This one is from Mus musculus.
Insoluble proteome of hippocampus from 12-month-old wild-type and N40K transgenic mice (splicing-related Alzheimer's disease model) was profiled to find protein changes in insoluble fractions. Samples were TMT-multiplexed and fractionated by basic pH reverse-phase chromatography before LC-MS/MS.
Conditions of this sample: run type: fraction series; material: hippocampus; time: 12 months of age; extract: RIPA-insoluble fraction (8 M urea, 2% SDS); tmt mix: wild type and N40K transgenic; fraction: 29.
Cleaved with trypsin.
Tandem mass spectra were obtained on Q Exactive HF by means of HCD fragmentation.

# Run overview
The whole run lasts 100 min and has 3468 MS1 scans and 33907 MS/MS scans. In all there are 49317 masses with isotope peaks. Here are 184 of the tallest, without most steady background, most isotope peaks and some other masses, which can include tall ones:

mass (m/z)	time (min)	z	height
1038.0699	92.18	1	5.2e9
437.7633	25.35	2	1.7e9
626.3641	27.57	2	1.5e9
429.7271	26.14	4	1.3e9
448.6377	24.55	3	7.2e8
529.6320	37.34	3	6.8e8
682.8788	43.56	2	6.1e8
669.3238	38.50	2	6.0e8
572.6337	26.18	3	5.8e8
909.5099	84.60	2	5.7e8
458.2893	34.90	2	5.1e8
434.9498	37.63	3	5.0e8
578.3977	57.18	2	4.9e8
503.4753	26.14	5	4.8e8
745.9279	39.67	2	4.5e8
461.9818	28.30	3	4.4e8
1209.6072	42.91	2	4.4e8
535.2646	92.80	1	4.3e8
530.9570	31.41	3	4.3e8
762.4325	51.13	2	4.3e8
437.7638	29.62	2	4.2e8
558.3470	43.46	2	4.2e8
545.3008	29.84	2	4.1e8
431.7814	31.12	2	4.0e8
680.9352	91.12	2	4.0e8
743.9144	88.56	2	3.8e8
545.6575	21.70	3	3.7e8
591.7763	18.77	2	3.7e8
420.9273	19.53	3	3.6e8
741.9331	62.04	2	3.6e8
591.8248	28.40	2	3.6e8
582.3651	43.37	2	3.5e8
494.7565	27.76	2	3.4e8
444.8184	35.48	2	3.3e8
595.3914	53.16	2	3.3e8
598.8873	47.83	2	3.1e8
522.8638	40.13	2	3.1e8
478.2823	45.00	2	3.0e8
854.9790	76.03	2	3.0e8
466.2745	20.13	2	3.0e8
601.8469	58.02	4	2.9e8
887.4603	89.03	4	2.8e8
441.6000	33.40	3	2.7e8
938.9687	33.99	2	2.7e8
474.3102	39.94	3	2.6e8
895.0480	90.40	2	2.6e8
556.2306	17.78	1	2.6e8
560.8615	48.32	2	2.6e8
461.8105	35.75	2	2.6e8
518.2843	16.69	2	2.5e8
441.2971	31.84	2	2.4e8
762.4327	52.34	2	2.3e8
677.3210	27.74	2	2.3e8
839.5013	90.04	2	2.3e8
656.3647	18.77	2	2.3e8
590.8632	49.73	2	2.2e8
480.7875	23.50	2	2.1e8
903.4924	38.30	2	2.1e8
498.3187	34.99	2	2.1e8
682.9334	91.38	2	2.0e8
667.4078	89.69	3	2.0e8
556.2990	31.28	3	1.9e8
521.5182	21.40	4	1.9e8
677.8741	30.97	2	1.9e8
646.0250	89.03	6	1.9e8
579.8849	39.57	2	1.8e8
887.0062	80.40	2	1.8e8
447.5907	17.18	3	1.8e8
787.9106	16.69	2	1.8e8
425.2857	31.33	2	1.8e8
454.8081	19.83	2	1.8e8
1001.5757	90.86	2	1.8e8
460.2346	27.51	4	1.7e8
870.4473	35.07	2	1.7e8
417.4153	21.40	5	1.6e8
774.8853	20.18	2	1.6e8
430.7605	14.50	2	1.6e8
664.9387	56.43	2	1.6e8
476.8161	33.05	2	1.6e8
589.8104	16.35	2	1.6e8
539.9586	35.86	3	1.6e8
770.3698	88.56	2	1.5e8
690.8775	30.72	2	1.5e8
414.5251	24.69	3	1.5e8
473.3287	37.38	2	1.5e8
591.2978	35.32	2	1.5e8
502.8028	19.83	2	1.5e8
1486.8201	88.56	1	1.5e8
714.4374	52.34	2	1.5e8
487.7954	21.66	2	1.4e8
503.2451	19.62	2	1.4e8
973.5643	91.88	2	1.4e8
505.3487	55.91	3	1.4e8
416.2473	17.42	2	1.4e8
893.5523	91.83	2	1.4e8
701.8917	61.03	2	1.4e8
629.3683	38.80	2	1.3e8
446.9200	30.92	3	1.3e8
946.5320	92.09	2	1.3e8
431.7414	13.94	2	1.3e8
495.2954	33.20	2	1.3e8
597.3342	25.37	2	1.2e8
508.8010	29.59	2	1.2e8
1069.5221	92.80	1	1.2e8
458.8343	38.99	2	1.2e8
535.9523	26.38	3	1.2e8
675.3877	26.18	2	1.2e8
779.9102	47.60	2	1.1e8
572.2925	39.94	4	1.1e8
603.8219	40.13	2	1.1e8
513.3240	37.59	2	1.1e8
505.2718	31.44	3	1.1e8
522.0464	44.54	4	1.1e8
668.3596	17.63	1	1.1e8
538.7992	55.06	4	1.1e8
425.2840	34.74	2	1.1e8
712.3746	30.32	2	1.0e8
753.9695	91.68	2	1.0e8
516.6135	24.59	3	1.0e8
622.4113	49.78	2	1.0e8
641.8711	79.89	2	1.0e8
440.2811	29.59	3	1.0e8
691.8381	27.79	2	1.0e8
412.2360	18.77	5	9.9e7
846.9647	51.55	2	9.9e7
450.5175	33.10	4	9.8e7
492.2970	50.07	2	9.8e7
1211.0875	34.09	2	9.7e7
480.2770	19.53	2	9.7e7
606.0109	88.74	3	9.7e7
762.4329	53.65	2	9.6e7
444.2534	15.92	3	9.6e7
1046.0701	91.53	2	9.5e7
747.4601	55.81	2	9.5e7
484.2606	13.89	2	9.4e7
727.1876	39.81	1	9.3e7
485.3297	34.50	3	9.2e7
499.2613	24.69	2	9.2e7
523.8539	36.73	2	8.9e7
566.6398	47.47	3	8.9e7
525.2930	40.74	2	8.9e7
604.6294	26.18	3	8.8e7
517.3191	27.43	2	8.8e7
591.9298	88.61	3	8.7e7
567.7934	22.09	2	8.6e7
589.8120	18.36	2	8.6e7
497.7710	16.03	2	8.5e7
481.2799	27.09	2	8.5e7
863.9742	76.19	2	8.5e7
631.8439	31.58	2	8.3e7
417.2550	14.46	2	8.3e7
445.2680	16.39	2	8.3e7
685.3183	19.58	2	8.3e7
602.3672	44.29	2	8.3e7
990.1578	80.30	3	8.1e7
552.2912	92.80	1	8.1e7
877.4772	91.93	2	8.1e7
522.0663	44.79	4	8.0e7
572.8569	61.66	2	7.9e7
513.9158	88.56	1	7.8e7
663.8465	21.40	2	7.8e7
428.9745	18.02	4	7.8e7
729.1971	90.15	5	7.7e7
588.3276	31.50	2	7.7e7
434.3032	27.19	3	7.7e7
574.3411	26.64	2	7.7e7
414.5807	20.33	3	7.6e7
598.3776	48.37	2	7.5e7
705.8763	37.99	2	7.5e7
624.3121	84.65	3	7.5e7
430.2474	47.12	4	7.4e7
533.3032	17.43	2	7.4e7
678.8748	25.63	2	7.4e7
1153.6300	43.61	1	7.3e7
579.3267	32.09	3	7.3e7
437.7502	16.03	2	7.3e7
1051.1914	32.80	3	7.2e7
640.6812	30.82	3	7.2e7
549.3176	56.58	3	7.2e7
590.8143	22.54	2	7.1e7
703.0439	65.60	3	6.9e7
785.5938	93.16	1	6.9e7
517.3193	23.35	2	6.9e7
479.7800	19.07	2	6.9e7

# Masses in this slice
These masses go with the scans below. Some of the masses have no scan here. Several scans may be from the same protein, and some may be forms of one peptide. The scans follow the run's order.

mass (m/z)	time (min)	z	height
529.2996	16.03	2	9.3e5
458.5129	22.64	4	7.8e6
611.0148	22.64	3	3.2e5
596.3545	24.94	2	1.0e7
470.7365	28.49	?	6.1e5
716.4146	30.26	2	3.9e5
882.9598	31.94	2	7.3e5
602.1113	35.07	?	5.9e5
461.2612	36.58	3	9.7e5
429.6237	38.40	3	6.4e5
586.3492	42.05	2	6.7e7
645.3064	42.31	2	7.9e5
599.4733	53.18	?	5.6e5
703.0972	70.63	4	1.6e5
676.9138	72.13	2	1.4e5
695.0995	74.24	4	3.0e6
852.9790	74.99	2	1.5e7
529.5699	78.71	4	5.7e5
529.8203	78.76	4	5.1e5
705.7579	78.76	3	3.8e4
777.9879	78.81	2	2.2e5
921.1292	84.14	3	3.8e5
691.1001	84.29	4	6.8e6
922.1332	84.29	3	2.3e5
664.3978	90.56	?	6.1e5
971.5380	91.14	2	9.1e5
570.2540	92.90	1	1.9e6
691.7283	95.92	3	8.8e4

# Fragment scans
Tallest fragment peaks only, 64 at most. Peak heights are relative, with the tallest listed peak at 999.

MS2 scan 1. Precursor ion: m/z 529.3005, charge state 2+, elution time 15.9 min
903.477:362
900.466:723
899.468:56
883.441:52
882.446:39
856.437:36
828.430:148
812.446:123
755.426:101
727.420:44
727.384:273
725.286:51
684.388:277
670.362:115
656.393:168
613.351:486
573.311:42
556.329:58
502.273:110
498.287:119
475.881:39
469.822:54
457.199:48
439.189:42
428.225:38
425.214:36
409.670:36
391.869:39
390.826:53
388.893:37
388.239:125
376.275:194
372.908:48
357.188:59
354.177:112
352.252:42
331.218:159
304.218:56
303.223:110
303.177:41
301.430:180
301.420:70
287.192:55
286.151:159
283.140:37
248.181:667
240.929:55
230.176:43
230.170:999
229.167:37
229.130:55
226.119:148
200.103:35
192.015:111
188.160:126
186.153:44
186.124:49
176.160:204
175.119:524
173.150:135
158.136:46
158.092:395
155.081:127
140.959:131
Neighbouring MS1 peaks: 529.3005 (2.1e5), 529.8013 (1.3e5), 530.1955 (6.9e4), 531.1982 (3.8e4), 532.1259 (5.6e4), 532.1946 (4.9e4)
Marked peaks: 230.17 = intact tag, 175.12 = y1, 613.35 = b5, 158.09 = y1-NH3, 684.39 = b6, 727.38 = y9, 656.39 = a6, 331.22 = b1, 286.15 = y3-NH3, 226.12 = internal GPA, 388.24 = b2, 812.45 = b8, 670.36 = y8, 303.22 = a1, 502.27 = y6, 755.43 = b7, 357.19 = y4-NH3, 556.33 = b4, 229.13 = y2-NH3, 573.31 = y7, 303.18 = y3, 428.23 = y5-NH3, 283.14 = internal GPAG, 425.21 = internal PAGAAG, 200.10 = internal AGA
Candidate: [+229.1629]-TGPAGAAGAR
Certainty: 99%
Protein: Collagen alpha-1(II) chain (Col2a1, P28481)

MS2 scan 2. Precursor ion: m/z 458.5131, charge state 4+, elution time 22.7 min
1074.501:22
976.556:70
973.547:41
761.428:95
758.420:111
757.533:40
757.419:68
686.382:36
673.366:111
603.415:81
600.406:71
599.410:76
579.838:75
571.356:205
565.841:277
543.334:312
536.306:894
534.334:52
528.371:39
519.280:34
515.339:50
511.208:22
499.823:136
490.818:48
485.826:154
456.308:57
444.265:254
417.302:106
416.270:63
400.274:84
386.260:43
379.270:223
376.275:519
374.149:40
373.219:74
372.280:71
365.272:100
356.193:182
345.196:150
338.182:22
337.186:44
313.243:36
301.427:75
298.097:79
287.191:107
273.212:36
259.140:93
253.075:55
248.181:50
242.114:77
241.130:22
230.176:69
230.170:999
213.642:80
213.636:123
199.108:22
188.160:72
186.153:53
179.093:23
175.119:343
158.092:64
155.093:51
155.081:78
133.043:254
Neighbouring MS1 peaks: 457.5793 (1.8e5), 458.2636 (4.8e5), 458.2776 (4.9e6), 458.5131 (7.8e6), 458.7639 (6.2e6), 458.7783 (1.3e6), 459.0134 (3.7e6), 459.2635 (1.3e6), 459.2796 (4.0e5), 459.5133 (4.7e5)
Marked peaks: 230.17 = intact tag, 536.31 = y2, 376.28 = y1, 133.04 = C(cam) immonium, 379.27 = b3++, 499.82 = b6++, 673.37 = y3, 287.19 = b1, 400.27 = b2, 242.11 = internal PGS, 579.84 = b7++, 372.28 = a2, 456.31 = b5++, 490.82 = b6-H2O++, 337.19 = y3++, 757.53 = b3, 519.28 = y2-NH3, 1074.50 = y7
Candidate: [+229.1629]-GLK[+229.1629]PGSC[+57.0215]HC[+57.0215]K[+229.1629]
Certainty: 99%
Protein: Laminin subunit alpha-2 (Lama2, Q60675)

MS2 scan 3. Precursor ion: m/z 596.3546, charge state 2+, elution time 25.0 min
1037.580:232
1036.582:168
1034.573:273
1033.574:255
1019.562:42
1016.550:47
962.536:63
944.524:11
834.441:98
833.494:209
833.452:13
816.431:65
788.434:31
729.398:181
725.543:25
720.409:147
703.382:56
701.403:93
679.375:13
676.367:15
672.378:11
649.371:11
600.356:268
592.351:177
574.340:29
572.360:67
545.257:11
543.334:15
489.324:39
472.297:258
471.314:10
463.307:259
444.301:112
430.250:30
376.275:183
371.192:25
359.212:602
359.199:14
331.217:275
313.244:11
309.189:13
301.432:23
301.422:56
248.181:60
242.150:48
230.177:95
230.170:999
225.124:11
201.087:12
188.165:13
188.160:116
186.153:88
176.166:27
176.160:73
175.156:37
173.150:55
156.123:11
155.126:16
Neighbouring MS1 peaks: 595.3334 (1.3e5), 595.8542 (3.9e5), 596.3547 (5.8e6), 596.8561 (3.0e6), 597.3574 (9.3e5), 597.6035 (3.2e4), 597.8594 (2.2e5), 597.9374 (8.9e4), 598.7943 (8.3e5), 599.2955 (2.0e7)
Marked peaks: 230.17 = intact tag, 359.21 = b1, 331.22 = a1, 463.31 = y2, 833.49 = y6, 376.28 = y1, 729.40 = b5, 701.40 = a5, 816.43 = b6, 788.43 = a6, 430.25 = b2, 371.19 = internal AIEG, 543.33 = b3, 672.38 = b4, 649.37 = y4
Candidate: [+229.1629]-EAIEGSK[+229.1629]
Certainty: 98%
Protein: Laminin subunit alpha-2 (Lama2, Q60675)

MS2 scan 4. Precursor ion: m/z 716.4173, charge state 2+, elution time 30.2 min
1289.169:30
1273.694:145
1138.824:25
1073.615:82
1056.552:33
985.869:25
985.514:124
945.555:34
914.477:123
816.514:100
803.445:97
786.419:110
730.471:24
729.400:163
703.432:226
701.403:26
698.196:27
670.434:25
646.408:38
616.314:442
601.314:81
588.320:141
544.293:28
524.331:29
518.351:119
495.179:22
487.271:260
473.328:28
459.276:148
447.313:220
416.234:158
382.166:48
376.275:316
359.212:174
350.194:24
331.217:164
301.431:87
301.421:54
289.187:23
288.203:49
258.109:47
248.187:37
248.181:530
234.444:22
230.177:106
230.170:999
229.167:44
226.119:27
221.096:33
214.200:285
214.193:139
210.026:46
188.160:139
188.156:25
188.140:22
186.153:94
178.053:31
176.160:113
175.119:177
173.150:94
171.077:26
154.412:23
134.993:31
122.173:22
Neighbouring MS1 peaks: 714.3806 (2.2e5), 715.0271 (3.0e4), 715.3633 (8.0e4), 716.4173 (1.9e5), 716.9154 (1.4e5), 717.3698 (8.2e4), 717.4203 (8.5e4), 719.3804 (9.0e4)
Marked peaks: 230.17 = intact tag, 616.31 = b4, 376.28 = y1, 487.27 = b3, 703.43 = y5, 447.31 = y2, 359.21 = b1, 331.22 = a1, 729.40 = b5, 416.23 = b2, 459.28 = a3, 588.32 = a4, 985.51 = b8, 914.48 = b7, 518.35 = y3, 786.42 = b6, 816.51 = y6, 1073.62 = y9, 258.11 = internal GAE, 646.41 = y4, 945.56 = y7, 1056.55 = b9, 701.40 = a5
Candidate: [+229.1629]-EGAELGQAAK[+229.1629]
Certainty: 99%
Protein: Cell adhesion molecule DSCAM (Dscam, Q9ERC8)

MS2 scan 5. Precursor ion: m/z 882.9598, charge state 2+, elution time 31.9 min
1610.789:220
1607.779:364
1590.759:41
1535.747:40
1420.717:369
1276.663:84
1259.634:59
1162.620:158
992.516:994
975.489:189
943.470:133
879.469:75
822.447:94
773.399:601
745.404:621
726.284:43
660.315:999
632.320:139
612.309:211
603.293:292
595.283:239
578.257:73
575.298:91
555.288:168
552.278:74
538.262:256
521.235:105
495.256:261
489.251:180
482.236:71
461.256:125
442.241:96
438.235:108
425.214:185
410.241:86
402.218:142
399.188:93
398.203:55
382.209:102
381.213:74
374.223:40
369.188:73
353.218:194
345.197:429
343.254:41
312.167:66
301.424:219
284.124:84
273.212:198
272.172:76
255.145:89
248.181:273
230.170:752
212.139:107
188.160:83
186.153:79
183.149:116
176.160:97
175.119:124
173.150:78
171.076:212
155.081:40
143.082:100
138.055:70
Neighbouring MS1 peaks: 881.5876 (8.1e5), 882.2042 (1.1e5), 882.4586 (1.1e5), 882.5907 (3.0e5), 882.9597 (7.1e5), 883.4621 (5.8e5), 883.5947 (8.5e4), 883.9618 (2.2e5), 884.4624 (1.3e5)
Marked peaks: 660.32 = b5, 992.52 = y10, 230.17 = intact tag, 745.40 = a6, 773.40 = b6, 345.20 = b1, 1420.72 = y15, 603.29 = b4, 538.26 = y5-NH3, 595.28 = y6-NH3, 171.08 = internal P[+15.9949]G, 612.31 = y6, 975.49 = y10-NH3, 425.21 = y4-NH3, 489.25 = b3, 555.29 = y5, 1162.62 = y12, 402.22 = b2, 632.32 = a5, 943.47 = b8, 461.26 = a3, 175.12 = y1, 438.24 = internal P[+15.9949]GPIG, 143.08 = internal P[+15.9949]G-CO, 442.24 = y4, 822.45 = y8, 575.30 = a4, 255.15 = y2-NH3, 284.12 = internal GP[+15.9949]P[+15.9949], 1276.66 = y13, 272.17 = y2, 879.47 = y9, 381.21 = internal IP[+15.9949]GP, 312.17 = y3-NH3, 1259.63 = y13-NH3, 398.20 = internal NGIP[+15.9949], 155.08 = internal GP, 374.22 = a2
Candidate: [+229.1629]-DGSNGIP[+15.9949]GPIGP[+15.9949]P[+15.9949]GPR
Certainty: 75%
Protein: Collagen alpha-1(II) chain (Col2a1, P28481), if the peptide is right

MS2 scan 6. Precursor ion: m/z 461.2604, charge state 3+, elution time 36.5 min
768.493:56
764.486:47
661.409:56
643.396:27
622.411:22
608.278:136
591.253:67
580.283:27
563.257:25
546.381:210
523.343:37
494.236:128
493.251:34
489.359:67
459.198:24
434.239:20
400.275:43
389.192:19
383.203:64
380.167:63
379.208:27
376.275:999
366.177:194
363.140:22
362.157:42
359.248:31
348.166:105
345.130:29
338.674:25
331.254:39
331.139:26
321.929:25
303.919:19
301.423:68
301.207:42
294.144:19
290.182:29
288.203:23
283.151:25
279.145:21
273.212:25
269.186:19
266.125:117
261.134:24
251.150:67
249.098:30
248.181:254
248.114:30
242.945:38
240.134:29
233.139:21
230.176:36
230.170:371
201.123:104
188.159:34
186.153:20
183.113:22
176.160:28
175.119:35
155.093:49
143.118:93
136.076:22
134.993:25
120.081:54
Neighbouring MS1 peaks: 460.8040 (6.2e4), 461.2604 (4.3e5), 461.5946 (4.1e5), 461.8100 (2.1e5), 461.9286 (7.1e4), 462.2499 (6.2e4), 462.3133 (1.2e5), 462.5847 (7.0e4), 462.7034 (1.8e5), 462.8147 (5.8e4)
Marked peaks: 376.28 = y1, 230.17 = intact tag, 546.38 = y3, 366.18 = b3, 608.28 = b5, 494.24 = b4, 266.13 = internal HQ, 348.17 = b3-H2O, 201.12 = a2, 591.25 = b5-NH3, 489.36 = y2, 251.15 = internal LH, 380.17 = internal HQN, 661.41 = y4, 493.25 = internal LHQN, 359.25 = y1-NH3, 643.40 = y4-H2O, 379.21 = internal LHQ, 580.28 = a5
Candidate: DLHQNLDGLK[+229.1629]
Certainty: 99%
Protein: Laminin subunit alpha-2 (Lama2, Q60675)

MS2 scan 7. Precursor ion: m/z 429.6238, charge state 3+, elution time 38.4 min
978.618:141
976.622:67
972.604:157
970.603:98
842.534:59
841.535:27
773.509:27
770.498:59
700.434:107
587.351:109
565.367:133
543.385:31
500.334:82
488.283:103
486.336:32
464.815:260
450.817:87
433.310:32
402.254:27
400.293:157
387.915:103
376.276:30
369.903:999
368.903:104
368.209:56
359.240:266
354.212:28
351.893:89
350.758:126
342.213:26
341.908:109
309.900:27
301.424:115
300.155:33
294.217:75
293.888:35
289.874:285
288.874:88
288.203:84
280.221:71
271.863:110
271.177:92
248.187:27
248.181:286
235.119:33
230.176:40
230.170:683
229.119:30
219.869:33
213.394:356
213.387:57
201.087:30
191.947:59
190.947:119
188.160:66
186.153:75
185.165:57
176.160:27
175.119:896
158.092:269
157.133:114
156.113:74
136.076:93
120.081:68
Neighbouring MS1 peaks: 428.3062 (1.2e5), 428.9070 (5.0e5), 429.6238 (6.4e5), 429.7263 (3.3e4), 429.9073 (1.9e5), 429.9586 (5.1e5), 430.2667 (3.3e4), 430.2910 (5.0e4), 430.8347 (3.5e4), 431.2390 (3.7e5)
Marked peaks: 175.12 = y1, 230.17 = intact tag, 158.09 = y1-NH3, 359.24 = y3, 464.82 = b4++, 400.29 = b3++, 350.76 = b2++, 587.35 = y5, 700.43 = y6, 488.28 = y4, 271.18 = y2-NH3, 288.20 = y2, 500.33 = b5++, 294.22 = b1++, 300.16 = internal VEA, 342.21 = y3-NH3
Candidate: [+229.1629]-K[+229.1629]LVEAIR
Certainty: 70%
Other possibilities: [+229.1629]-K[+229.1629]LVEALR (prob. 25%)
These differ only by I and L, which have the same mass.
Protein: Large ribosomal subunit protein eL8 (Rpl7a, P12970) (or a close relative)

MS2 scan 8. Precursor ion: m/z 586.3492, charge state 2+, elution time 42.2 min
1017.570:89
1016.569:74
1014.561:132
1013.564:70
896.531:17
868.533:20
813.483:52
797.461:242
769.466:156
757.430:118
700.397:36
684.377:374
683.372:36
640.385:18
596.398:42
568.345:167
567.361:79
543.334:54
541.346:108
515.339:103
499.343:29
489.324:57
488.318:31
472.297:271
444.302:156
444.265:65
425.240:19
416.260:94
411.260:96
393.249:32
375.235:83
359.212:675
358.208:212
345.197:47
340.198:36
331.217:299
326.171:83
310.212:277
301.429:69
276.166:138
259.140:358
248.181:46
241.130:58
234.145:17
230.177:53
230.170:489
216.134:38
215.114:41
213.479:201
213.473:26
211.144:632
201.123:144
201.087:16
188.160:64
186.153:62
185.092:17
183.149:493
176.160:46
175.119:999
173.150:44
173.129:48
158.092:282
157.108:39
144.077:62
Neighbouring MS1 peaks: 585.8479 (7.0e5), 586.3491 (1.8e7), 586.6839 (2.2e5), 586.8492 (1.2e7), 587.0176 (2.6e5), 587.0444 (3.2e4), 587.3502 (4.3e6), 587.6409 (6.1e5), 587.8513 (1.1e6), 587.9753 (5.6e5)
Marked peaks: 175.12 = y1, 359.21 = b1, 211.14 = internal PI, 183.15 = internal PI-CO, 230.17 = intact tag, 684.38 = b4, 259.14 = y2-NH3, 331.22 = a1, 158.09 = y1-NH3, 310.21 = internal PIV, 472.30 = b2, 797.46 = b5, 358.21 = y3-NH3, 568.35 = y5-NH3, 769.47 = a5, 444.30 = a2, 201.12 = internal VT, 276.17 = y2, 411.26 = internal PIVT, 326.17 = internal IDP, 375.24 = y3, 567.36 = y5-H2O, 813.48 = y7, 173.13 = internal VT-CO, 157.11 = y1-H2O, 700.40 = y6, 683.37 = y6-NH3, 488.32 = y4, 868.53 = a6, 425.24 = internal DPIV, 896.53 = b6
Candidate: [+229.1629]-EIDPIVTR
Certainty: 99%
Protein: Laminin subunit alpha-2 (Lama2, Q60675)

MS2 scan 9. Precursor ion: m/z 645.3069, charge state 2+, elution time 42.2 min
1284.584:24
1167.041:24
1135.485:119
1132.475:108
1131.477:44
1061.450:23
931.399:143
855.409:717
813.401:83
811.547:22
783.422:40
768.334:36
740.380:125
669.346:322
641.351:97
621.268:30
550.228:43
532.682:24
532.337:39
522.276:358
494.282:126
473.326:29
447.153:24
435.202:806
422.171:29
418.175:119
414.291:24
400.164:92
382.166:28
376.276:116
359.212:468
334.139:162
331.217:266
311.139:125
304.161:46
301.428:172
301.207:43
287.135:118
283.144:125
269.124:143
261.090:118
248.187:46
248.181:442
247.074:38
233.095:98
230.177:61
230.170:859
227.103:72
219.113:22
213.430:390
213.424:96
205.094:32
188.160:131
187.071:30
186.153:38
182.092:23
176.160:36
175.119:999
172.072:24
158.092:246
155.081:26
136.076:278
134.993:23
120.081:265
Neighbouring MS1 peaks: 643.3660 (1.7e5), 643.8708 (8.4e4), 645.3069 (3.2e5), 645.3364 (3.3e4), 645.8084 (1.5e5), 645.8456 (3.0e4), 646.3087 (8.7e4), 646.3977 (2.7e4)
Marked peaks: 175.12 = y1, 230.17 = intact tag, 435.20 = y3, 855.41 = b5, 359.21 = b1, 522.28 = b2, 669.35 = b3, 136.08 = Y immonium, 331.22 = a1, 120.08 = F immonium, 158.09 = y1-NH3, 334.14 = internal FAD, 931.40 = y7, 494.28 = a2, 740.38 = b4, 311.14 = y5++, 418.18 = y3-NH3, 287.14 = y2-NH3, 261.09 = internal ME, 233.10 = internal ME-CO, 641.35 = a3, 304.16 = y2, 550.23 = y4, 247.07 = internal DM, 768.33 = y6, 621.27 = y5, 187.07 = internal AD, 447.15 = internal ADME, 219.11 = internal FA
Candidate: [+229.1629]-EYFADMER
Certainty: 99%
Protein: DNA topoisomerase 2-beta (Top2b, Q64511)

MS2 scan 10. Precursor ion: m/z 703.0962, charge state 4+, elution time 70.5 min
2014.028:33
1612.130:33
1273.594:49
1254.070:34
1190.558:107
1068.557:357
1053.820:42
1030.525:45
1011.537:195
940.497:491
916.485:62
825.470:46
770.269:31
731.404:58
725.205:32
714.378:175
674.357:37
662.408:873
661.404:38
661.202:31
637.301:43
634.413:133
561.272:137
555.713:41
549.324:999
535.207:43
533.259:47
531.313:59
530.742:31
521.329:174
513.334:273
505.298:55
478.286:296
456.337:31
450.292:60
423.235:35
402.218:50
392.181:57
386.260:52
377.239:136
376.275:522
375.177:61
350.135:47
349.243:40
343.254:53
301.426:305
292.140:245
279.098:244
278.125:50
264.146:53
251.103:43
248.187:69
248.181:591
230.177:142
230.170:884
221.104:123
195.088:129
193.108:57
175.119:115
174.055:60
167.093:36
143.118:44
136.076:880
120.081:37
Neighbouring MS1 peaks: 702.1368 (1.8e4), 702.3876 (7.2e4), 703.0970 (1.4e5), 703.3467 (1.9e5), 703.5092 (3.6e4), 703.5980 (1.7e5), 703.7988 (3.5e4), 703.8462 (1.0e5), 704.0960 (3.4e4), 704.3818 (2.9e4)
Marked peaks: 549.32 = b3, 230.17 = intact tag, 136.08 = Y immonium, 662.41 = b4, 376.28 = y1, 940.50 = b6, 1068.56 = b8, 478.29 = b2, 513.33 = y2, 279.10 = internal YD, 1011.54 = b7, 714.38 = y3-NH3, 521.33 = a3, 377.24 = b1, 634.41 = a4, 195.09 = internal GH, 1190.56 = y7, 916.49 = y5, 450.29 = a2, 531.31 = b3-H2O, 731.40 = y3, 392.18 = internal IYD, 350.14 = internal YDA, 825.47 = b5, 1030.53 = y6, 251.10 = internal YD-CO, 349.24 = a1, 120.08 = F immonium, 167.09 = internal GH-CO
Candidate: [+229.1629]-FTAIYDAGIP[+15.9949]GHMC[+57.0215]NGQW[+31.9898]HK[+229.1629]
Certainty: 70%
Other possibilities: [+229.1629]-FTAIYDAGIPGHM[+15.9949]C[+57.0215]NGQW[+31.9898]HK[+229.1629] (prob. 20%)
Localization is not certain.
Protein: Laminin subunit alpha-2 (Lama2, Q60675)

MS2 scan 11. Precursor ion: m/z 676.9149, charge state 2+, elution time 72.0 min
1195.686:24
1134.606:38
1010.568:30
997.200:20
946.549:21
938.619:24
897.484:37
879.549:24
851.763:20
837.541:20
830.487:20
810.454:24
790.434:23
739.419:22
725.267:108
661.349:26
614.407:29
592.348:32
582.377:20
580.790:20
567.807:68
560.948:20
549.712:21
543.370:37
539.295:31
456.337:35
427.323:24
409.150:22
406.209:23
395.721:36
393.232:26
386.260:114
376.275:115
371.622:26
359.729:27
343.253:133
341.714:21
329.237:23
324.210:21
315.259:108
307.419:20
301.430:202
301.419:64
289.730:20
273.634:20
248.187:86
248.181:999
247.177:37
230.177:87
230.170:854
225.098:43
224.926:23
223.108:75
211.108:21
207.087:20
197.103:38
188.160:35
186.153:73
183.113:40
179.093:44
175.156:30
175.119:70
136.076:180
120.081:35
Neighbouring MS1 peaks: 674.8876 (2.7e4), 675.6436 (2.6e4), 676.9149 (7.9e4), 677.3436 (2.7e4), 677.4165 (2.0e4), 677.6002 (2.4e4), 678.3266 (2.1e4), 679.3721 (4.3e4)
Marked peaks: 230.17 = intact tag, 343.25 = b1, 376.28 = y1, 315.26 = a1, 543.37 = b3, 897.48 = y6, 456.34 = b2, 120.08 = F immonium, 592.35 = y3, 1010.57 = y7, 614.41 = b4, 810.45 = y5, 739.42 = y4, 830.49 = b6-H2O
Candidate: [+229.1629]-IISAFSEK[+229.1629]
Certainty: 90%
Protein: Cell adhesion molecule DSCAM (Dscam, Q9ERC8)

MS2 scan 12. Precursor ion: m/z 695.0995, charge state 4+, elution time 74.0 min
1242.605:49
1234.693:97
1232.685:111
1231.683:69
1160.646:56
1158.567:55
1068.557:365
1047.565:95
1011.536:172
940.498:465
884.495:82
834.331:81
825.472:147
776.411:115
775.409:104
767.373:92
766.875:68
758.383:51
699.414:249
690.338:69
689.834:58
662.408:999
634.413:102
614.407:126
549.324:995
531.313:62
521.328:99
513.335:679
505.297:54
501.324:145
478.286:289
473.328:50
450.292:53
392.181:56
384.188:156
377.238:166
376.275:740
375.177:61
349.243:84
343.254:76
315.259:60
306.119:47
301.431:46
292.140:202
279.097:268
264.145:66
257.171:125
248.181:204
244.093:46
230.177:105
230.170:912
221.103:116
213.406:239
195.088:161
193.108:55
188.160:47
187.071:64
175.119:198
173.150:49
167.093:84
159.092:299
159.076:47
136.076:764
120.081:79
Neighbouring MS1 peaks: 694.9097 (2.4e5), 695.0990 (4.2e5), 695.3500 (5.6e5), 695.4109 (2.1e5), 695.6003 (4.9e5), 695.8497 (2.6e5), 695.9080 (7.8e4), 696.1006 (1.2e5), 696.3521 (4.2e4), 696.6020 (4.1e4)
Marked peaks: 662.41 = b4, 549.32 = b3, 230.17 = intact tag, 136.08 = Y immonium, 376.28 = y1, 513.34 = y2, 940.50 = b6, 1068.56 = b8, 159.09 = W immonium, 478.29 = b2, 279.10 = internal YD, 699.41 = y3, 292.14 = internal PGH, 1011.54 = b7, 377.24 = b1, 195.09 = internal GH, 825.47 = b5, 257.17 = y2++, 634.41 = a4, 521.33 = a3, 767.37 = y18+++, 349.24 = a1, 167.09 = internal GH-CO, 884.50 = y5, 120.08 = F immonium, 187.07 = internal DA, 531.31 = b3-H2O, 392.18 = internal IYD, 1158.57 = y7, 450.29 = a2, 159.08 = internal DA-CO, 244.09 = internal DAG
Candidate: [+229.1629]-FTAIYDAGIPGHM[+15.9949]C[+57.0215]NGQWHK[+229.1629]
Certainty: 99%
Protein: Laminin subunit alpha-2 (Lama2, Q60675)

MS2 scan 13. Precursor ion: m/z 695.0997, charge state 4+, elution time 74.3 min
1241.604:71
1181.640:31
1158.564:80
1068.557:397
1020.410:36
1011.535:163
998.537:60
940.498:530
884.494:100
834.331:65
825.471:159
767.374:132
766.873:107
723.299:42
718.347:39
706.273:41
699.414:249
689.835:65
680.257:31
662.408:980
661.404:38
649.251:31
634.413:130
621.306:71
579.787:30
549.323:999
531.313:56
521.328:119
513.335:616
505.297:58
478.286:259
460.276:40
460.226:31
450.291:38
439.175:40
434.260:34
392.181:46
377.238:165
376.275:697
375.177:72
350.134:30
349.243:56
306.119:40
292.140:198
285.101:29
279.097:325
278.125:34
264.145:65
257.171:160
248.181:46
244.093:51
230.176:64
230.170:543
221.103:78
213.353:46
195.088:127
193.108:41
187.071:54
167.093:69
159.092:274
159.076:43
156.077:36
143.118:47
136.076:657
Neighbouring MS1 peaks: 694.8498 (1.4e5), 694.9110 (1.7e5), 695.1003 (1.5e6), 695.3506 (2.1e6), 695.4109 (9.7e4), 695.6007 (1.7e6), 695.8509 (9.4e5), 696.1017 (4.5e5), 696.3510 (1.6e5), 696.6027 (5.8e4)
Same precursor as scan 12 and at about the same time. Shared peaks include scan 12's b8, y1, y2, y2++, y3, y5, y7 and y18+++.
Marked peaks: 549.32 = b3, 662.41 = b4, 376.28 = y1, 136.08 = Y immonium, 513.34 = y2, 230.17 = intact tag, 940.50 = b6, 1068.56 = b8, 279.10 = internal YD, 159.09 = W immonium, 478.29 = b2, 699.41 = y3, 292.14 = internal PGH, 377.24 = b1, 1011.54 = b7, 257.17 = y2++, 825.47 = b5, 767.37 = y18+++, 634.41 = a4, 195.09 = internal GH, 521.33 = a3, 884.49 = y5, 1158.56 = y7, 1241.60 = y8-CH4SO, 167.09 = internal GH-CO, 998.54 = y6, 531.31 = b3-H2O, 349.24 = a1, 187.07 = internal DA, 244.09 = internal DAG, 392.18 = internal IYD, 159.08 = internal DA-CO, 460.28 = b2-H2O, 439.18 = internal PGHM[+15.9949], 450.29 = a2, 1181.64 = b9, 350.13 = internal YDA, 579.79 = y7++, 285.10 = internal HM[+15.9949]
Candidate: [+229.1629]-FTAIYDAGIPGHM[+15.9949]C[+57.0215]NGQWHK[+229.1629]
Certainty: 99%
Protein: Laminin subunit alpha-2 (Lama2, Q60675)

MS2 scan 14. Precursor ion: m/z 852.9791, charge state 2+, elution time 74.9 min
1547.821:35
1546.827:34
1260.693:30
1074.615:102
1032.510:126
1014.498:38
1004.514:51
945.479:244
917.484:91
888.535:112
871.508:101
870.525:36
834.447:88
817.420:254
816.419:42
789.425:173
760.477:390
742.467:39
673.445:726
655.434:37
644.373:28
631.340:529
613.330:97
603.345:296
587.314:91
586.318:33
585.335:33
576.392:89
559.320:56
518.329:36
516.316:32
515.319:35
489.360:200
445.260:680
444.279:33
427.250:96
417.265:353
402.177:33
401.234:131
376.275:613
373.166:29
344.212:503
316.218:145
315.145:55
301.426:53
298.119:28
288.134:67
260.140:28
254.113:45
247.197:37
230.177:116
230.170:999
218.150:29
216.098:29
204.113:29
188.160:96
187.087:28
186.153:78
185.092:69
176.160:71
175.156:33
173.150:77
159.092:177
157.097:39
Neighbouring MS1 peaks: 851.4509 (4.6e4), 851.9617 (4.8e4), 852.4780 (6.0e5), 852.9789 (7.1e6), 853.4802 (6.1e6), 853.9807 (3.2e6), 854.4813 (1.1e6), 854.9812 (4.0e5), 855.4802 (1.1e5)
Marked peaks: 230.17 = intact tag, 673.45 = y4, 445.26 = b2, 376.28 = y1, 631.34 = b3, 344.21 = b1, 760.48 = y5, 417.27 = a2, 603.35 = a3, 817.42 = b4, 945.48 = b5, 489.36 = y2, 159.09 = W immonium, 789.43 = a4, 316.22 = a1, 1032.51 = b6, 888.54 = y6, 1074.62 = y7, 871.51 = y6-NH3, 613.33 = b3-H2O, 427.25 = b2-H2O, 917.48 = a5, 576.39 = y3, 185.09 = internal SP, 288.13 = internal TW, 315.15 = internal WQ, 1004.51 = a6, 157.10 = internal SP-CO, 742.47 = y5-H2O, 1014.50 = b6-H2O, 655.43 = y4-H2O, 870.53 = y6-H2O, 402.18 = internal WQS, 1260.69 = y8, 373.17 = internal WW, 216.10 = internal QS, 260.14 = internal TW-CO
Candidate: [+229.1629]-NTWWQSPSIK[+229.1629]
Certainty: 99%
Protein: Laminin subunit alpha-2 (Lama2, Q60675)

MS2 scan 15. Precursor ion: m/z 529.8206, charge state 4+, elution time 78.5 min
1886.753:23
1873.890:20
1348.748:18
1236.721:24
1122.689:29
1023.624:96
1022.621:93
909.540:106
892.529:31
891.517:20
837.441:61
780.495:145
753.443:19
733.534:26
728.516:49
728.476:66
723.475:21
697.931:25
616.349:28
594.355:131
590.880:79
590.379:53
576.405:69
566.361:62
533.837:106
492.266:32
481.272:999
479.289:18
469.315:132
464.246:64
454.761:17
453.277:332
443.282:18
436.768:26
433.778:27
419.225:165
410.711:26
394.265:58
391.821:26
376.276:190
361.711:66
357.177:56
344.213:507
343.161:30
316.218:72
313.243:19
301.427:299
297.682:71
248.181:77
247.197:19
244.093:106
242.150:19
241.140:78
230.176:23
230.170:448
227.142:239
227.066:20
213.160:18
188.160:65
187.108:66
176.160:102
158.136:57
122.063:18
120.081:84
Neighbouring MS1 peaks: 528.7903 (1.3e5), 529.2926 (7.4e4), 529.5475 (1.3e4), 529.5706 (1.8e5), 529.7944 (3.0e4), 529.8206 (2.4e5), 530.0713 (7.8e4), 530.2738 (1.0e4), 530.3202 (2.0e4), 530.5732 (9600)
Marked peaks: 481.27 = b2, 344.21 = b1, 230.17 = intact tag, 453.28 = a2, 376.28 = y1, 419.23 = b5++, 469.32 = y4++, 594.36 = b3, 244.09 = internal QD, 533.84 = y5++, 120.08 = F immonium, 590.88 = y6++ iso1, 241.14 = b2++, 316.22 = a1, 297.68 = b3++, 361.71 = b4++, 464.25 = b2-NH3, 566.36 = a3, 837.44 = b5, 357.18 = internal LQD, 590.38 = y6++, 343.16 = internal QDV, 410.71 = b5-NH3++, 733.53 = y2, 242.15 = internal LQ, 213.16 = internal VL
Candidate: [+229.1629]-NHLQDVLEGFK[+229.1629]K[+229.1629] selected as M+1
Certainty: 99%

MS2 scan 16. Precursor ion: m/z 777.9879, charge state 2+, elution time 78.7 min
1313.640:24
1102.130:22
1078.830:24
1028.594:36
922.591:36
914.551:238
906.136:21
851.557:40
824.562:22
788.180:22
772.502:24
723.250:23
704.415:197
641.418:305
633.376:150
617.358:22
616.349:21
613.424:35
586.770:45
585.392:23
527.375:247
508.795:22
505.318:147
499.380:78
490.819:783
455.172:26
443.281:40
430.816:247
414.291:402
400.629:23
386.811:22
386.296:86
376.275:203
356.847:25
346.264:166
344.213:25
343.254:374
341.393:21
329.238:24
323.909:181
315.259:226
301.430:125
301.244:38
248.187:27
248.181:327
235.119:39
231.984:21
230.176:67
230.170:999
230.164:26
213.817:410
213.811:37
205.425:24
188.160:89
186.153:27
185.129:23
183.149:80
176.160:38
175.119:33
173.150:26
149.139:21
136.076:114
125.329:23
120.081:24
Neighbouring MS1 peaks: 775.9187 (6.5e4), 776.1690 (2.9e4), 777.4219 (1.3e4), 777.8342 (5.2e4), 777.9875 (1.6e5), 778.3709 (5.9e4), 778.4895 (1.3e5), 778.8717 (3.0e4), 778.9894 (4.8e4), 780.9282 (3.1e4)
Marked peaks: 230.17 = intact tag, 414.29 = b2, 343.25 = b1, 641.42 = b4, 527.38 = b3, 914.55 = y6, 315.26 = a1, 376.28 = y1, 704.42 = y4, 633.38 = y3, 505.32 = y2, 386.30 = a2, 499.38 = a3, 851.56 = b6, 1028.59 = y7, 922.59 = b7, 613.42 = a4, 616.35 = y3-NH3
Candidate: [+229.1629]-LALNPLAQEK[+229.1629]
Certainty: 99%
Protein: 2',5'-phosphodiesterase 12 (Pde12, Q3TIU4)

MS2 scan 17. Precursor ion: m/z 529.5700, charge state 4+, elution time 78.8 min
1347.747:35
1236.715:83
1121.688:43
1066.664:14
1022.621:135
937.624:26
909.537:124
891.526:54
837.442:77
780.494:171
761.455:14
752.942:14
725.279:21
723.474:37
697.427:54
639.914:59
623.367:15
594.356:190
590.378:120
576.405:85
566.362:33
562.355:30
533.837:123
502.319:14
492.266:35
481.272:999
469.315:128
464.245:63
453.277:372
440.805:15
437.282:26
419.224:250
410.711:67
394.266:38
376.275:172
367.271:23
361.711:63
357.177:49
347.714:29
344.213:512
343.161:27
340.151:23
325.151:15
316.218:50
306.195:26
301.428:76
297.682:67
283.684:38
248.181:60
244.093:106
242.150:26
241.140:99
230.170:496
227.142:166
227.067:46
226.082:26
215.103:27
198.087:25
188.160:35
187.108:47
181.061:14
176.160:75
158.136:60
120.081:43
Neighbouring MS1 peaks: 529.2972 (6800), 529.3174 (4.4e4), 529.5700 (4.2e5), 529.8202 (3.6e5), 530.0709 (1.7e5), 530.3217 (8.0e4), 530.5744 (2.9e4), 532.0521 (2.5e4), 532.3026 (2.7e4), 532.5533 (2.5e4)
Marked peaks: 481.27 = b2, 344.21 = b1, 230.17 = intact tag, 453.28 = a2, 419.22 = b5++, 594.36 = b3, 376.28 = y1, 469.32 = y4++, 533.84 = y5++, 590.38 = y6++, 244.09 = internal QD, 241.14 = b2++, 837.44 = b5, 297.68 = b3++, 410.71 = b5-NH3++, 361.71 = b4++, 464.25 = b2-NH3, 639.91 = y7++, 697.43 = y8++, 316.22 = a1, 357.18 = internal LQD, 187.11 = internal DV-CO, 120.08 = F immonium, 566.36 = a3, 562.36 = internal GFK[+229.1629], 215.10 = internal DV, 343.16 = internal QDV, 937.62 = y4, 242.15 = internal LQ, 367.27 = y2++, 440.81 = y3++, 752.94 = y9-NH3++, 1066.66 = y5, 761.46 = y9++
Candidate: [+229.1629]-NHLQDVLEGFK[+229.1629]K[+229.1629]
Certainty: 99%

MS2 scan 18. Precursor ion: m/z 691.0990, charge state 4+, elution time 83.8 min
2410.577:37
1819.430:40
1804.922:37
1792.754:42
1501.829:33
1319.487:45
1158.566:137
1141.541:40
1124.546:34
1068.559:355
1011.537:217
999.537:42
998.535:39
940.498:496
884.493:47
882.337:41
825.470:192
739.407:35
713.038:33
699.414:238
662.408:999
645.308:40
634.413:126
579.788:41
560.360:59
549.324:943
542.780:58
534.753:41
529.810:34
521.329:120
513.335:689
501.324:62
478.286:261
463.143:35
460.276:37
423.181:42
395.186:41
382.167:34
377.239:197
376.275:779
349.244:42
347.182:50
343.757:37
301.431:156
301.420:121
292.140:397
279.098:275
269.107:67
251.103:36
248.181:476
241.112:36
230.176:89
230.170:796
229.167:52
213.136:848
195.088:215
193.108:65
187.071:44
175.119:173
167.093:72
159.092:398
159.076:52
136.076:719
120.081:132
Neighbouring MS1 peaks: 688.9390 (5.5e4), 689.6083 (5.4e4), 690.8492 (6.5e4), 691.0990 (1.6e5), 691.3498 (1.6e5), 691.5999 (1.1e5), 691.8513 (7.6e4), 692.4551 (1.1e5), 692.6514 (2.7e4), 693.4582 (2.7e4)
Relative to scan 12, the neutral mass is about 16.00 Da lighter. The peaks in common include that scan's b6, b7, b8, y1, y2, y3, y5 and y7.
Marked peaks: 662.41 = b4, 549.32 = b3, 230.17 = intact tag, 376.28 = y1, 136.08 = Y immonium, 513.34 = y2, 940.50 = b6, 159.09 = W immonium, 292.14 = internal PGH, 1068.56 = b8, 279.10 = internal YD, 478.29 = b2, 699.41 = y3, 1011.54 = b7, 195.09 = internal GH, 377.24 = b1, 825.47 = b5, 1158.57 = y7, 120.08 = F immonium, 634.41 = a4, 521.33 = a3, 167.09 = internal GH-CO, 269.11 = internal HM, 159.08 = internal DA-CO, 884.49 = y5, 187.07 = internal DA, 349.24 = a1, 423.18 = internal PGHM, 999.54 = y6 iso1, 579.79 = y7++, 645.31 = y8++, 1141.54 = y7-NH3, 998.54 = y6, 460.28 = b2-H2O, 251.10 = internal YD-CO, 241.11 = internal HM-CO, 463.14 = internal MC[+57.0215]NG
Candidate: [+229.1629]-FTAIYDAGIPGHMC[+57.0215]NGQWHK[+229.1629]
Certainty: 99%
Protein: Laminin subunit alpha-2 (Lama2, Q60675)

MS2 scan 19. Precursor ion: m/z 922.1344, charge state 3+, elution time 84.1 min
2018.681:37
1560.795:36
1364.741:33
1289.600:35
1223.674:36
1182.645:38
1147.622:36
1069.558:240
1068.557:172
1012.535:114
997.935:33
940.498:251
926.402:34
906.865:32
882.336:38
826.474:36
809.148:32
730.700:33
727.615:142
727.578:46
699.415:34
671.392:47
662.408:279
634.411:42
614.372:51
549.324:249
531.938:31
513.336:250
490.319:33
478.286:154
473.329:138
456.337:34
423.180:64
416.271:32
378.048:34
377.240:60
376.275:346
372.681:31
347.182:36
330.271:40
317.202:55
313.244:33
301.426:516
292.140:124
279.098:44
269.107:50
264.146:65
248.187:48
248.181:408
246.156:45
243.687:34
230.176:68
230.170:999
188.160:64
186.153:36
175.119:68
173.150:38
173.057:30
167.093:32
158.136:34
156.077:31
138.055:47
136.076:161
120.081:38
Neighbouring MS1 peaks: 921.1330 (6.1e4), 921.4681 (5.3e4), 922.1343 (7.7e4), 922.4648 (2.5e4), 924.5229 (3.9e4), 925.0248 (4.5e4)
Marked peaks: 230.17 = intact tag, 376.28 = y1, 662.41 = b4, 940.50 = b6, 513.34 = y2, 549.32 = b3, 1069.56 = b8 iso1, 1068.56 = b8, 136.08 = Y immonium, 478.29 = b2, 292.14 = internal PGH, 423.18 = internal PGHM, 377.24 = b1, 634.41 = a4, 120.08 = F immonium, 1289.60 = y8, 699.42 = y3
Candidate: [+229.1629]-FTAIYDAGIPGHMC[+57.0215]NGQWHK[+229.1629] selected as M+3
Certainty: 98%
Protein: Laminin subunit alpha-2 (Lama2, Q60675)

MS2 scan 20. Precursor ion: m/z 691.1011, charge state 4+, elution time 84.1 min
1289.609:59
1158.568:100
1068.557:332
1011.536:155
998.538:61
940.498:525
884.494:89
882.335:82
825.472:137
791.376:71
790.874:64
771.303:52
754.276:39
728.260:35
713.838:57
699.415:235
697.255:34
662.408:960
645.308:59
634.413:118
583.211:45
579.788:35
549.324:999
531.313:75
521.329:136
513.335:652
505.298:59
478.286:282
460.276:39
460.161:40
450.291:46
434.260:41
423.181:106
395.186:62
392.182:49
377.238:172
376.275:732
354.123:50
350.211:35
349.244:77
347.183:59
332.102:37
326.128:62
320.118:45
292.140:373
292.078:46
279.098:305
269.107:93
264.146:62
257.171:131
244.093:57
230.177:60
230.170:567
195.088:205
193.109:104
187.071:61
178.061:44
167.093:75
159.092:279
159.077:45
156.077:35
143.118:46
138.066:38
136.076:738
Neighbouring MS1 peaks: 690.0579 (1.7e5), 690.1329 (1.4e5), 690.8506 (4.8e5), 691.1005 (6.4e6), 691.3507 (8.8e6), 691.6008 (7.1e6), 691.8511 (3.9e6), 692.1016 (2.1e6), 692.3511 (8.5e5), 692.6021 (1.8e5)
Same precursor as scan 18 and at about the same time. Shared peaks include scan 18's y1, y2, y3, y5, y6, y7, y7++ and y8++.
Marked peaks: 549.32 = b3, 662.41 = b4, 136.08 = Y immonium, 376.28 = y1, 513.34 = y2, 230.17 = intact tag, 940.50 = b6, 292.14 = internal PGH, 1068.56 = b8, 279.10 = internal YD, 478.29 = b2, 159.09 = W immonium, 699.42 = y3, 195.09 = internal GH, 377.24 = b1, 1011.54 = b7, 825.47 = b5, 521.33 = a3, 257.17 = y2++, 634.41 = a4, 423.18 = internal PGHM, 1158.57 = y7, 269.11 = internal HM, 884.49 = y5, 349.24 = a1, 531.31 = b3-H2O, 167.09 = internal GH-CO, 791.38 = y11++ iso1, 790.87 = y11++, 326.13 = internal GHM, 998.54 = y6, 187.07 = internal DA, 1289.61 = y8, 645.31 = y8++, 244.09 = internal DAG, 713.84 = y9++, 392.18 = internal IYD, 292.08 = internal MC[+57.0215], 450.29 = a2, 583.21 = internal PGHMC[+57.0215], 159.08 = internal DA-CO, 460.16 = internal C[+57.0215]NGQ, 460.28 = b2-H2O, 332.10 = internal C[+57.0215]NG, 350.21 = y3++, 579.79 = y7++, 697.26 = internal PGHMC[+57.0215]N
Candidate: [+229.1629]-FTAIYDAGIPGHMC[+57.0215]NGQWHK[+229.1629]
Certainty: 99%
Protein: Laminin subunit alpha-2 (Lama2, Q60675)

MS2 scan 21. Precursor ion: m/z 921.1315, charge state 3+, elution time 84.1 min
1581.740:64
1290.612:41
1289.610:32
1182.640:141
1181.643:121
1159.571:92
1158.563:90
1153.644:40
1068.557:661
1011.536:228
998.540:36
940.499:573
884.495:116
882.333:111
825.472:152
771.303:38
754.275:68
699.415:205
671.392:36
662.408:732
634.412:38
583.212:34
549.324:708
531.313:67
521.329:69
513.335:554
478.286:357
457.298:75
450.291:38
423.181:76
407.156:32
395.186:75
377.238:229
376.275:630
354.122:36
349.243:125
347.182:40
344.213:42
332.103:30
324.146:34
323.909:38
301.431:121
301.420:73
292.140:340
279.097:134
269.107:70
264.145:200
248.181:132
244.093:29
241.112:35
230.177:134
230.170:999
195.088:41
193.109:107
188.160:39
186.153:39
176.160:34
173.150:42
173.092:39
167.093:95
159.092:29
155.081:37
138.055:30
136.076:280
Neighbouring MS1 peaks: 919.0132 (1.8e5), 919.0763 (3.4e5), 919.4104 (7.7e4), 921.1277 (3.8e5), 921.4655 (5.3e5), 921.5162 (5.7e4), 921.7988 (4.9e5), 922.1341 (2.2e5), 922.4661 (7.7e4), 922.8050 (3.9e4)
The same neutral mass as scan 20, in a different charge state and at about the same time. Recurring here: scan 20's b8, y1, y2, y3, y5, y6, y7 and y8.
Marked peaks: 230.17 = intact tag, 662.41 = b4, 549.32 = b3, 1068.56 = b8, 376.28 = y1, 940.50 = b6, 513.34 = y2, 478.29 = b2, 292.14 = internal PGH, 136.08 = Y immonium, 377.24 = b1, 1011.54 = b7, 699.42 = y3, 825.47 = b5, 1182.64 = b9 iso1, 279.10 = internal YD, 349.24 = a1, 1181.64 = b9, 884.50 = y5, 167.09 = internal GH-CO, 1159.57 = y7 iso1, 1158.56 = y7, 423.18 = internal PGHM, 269.11 = internal HM, 521.33 = a3, 531.31 = b3-H2O, 1290.61 = y8 iso1, 195.09 = internal GH, 1153.64 = a9, 173.09 = internal TA, 634.41 = a4, 450.29 = a2, 155.08 = internal PG, 998.54 = y6, 241.11 = internal HM-CO, 583.21 = internal PGHMC[+57.0215], 324.15 = internal WH, 407.16 = internal YDAG, 1289.61 = y8, 332.10 = internal C[+57.0215]NG, 244.09 = internal DAG, 159.09 = W immonium
Candidate: [+229.1629]-FTAIYDAGIPGHMC[+57.0215]NGQWHK[+229.1629]
Certainty: 99%
Protein: Laminin subunit alpha-2 (Lama2, Q60675)

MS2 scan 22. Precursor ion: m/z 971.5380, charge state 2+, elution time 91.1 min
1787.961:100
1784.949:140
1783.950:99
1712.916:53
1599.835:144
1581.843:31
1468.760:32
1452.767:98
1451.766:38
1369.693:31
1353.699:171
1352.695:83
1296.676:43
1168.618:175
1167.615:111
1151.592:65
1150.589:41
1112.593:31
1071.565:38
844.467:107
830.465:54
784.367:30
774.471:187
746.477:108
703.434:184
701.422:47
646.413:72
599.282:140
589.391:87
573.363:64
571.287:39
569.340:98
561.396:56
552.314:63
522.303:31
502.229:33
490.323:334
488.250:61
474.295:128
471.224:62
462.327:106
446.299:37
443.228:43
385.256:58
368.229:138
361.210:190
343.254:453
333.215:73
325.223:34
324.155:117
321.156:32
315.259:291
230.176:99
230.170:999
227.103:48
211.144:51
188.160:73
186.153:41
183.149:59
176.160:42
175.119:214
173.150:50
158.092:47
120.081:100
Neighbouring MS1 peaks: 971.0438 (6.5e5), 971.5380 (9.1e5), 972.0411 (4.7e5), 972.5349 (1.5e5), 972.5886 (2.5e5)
Marked peaks: 230.17 = intact tag, 343.25 = b1, 490.32 = b2, 315.26 = a1, 175.12 = y1, 774.47 = b6, 703.43 = b5, 368.23 = y3-NH3, 324.16 = internal PPE, 746.48 = a6, 462.33 = a2, 120.08 = F immonium, 569.34 = y5, 589.39 = b3, 646.41 = b4, 552.31 = y5-NH3, 471.22 = internal PPEF, 183.15 = internal PL-CO, 385.26 = y3, 561.40 = a3, 211.14 = internal PL, 227.10 = internal PE, 158.09 = y1-NH3, 1150.59 = y10-H2O
Candidate: [+229.1629]-LFVGGAPPEFQ[+0.9840]PSPLR
Certainty: 40%
Other possibilities: [+229.1629]-LFVGGAPPEFQPSPLR selected as M+1 (prob. 15%)
Deamidation and a 13C precursor both add about 1 Da.
Protein: Laminin subunit alpha-2 (Lama2, Q60675), if the peptide is right

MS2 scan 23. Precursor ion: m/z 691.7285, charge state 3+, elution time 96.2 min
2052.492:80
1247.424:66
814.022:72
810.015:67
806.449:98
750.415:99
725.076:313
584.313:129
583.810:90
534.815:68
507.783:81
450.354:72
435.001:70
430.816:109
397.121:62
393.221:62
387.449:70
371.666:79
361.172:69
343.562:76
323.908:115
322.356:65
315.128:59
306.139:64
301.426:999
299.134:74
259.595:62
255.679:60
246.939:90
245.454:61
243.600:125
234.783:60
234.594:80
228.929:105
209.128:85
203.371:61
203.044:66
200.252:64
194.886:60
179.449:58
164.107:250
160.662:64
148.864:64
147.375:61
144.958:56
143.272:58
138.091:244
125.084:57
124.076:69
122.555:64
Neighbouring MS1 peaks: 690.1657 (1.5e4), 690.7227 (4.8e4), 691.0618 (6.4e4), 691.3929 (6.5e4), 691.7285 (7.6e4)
Marked peaks: no ion series assigned
Candidate: no confident match

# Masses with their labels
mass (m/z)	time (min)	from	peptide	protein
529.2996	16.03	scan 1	[+229.1629]-TGPAGAAGAR	Col2a1
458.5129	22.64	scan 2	[+229.1629]-GLK[+229.1629]PGSC[+57.0215]HC[+57.0215]K[+229.1629]	Lama2
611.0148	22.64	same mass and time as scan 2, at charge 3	[+229.1629]-GLK[+229.1629]PGSC[+57.0215]HC[+57.0215]K[+229.1629]	Lama2
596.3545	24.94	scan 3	[+229.1629]-EAIEGSK[+229.1629]	Lama2
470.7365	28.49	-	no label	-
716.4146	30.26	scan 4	[+229.1629]-EGAELGQAAK[+229.1629]	Dscam
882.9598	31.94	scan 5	[+229.1629]-DGSNGIP[+15.9949]GPIGP[+15.9949]P[+15.9949]GPR (uncertain)	Col2a1, if the peptide is right
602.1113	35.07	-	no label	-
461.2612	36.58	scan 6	DLHQNLDGLK[+229.1629]	Lama2
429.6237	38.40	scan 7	[+229.1629]-K[+229.1629]LVEAIR (I or L uncertain)	Rpl7a (or a close relative)
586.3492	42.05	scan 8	[+229.1629]-EIDPIVTR	Lama2
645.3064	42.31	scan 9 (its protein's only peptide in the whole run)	[+229.1629]-EYFADMER	Top2b (rests on one peptide)
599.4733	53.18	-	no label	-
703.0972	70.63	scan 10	[+229.1629]-FTAIYDAGIP[+15.9949]GHMC[+57.0215]NGQW[+31.9898]HK[+229.1629] (site uncertain)	Lama2
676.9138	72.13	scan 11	[+229.1629]-IISAFSEK[+229.1629]	Dscam
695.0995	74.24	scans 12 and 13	[+229.1629]-FTAIYDAGIPGHM[+15.9949]C[+57.0215]NGQWHK[+229.1629]	Lama2
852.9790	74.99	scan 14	[+229.1629]-NTWWQSPSIK[+229.1629]	Lama2
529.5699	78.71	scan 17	[+229.1629]-NHLQDVLEGFK[+229.1629]K[+229.1629]	-
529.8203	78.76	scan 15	[+229.1629]-NHLQDVLEGFK[+229.1629]K[+229.1629] selected as M+1	-
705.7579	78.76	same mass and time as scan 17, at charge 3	[+229.1629]-NHLQDVLEGFK[+229.1629]K[+229.1629]	-
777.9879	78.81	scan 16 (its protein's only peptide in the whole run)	[+229.1629]-LALNPLAQEK[+229.1629]	Pde12 (rests on one peptide)
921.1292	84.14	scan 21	[+229.1629]-FTAIYDAGIPGHMC[+57.0215]NGQWHK[+229.1629]	Lama2
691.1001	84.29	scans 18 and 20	[+229.1629]-FTAIYDAGIPGHMC[+57.0215]NGQWHK[+229.1629]	Lama2
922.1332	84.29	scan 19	[+229.1629]-FTAIYDAGIPGHMC[+57.0215]NGQWHK[+229.1629] selected as M+3	Lama2
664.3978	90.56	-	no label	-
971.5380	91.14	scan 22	[+229.1629]-LFVGGAPPEFQ[+0.9840]PSPLR (only a guess)	Lama2, if the peptide is right
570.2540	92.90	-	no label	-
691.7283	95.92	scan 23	no label	-

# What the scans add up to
- Scans 2, 3, 6, 8, 10, 12, 13, 14, 18, 19, 20 and 21: 6 peptides of Laminin subunit alpha-2 (Lama2, Q60675). These scans cover residues 103-112, 261-268, 432-441, 1815-1821, 2053-2062 and 3004-3023 of its 3118 residues. Scan 22 may belong here too.
- Scans 4 and 11: 2 peptides of Cell adhesion molecule DSCAM (Dscam, Q9ERC8). These scans cover residues 409-416 and 1976-1985 of its 2013 residues.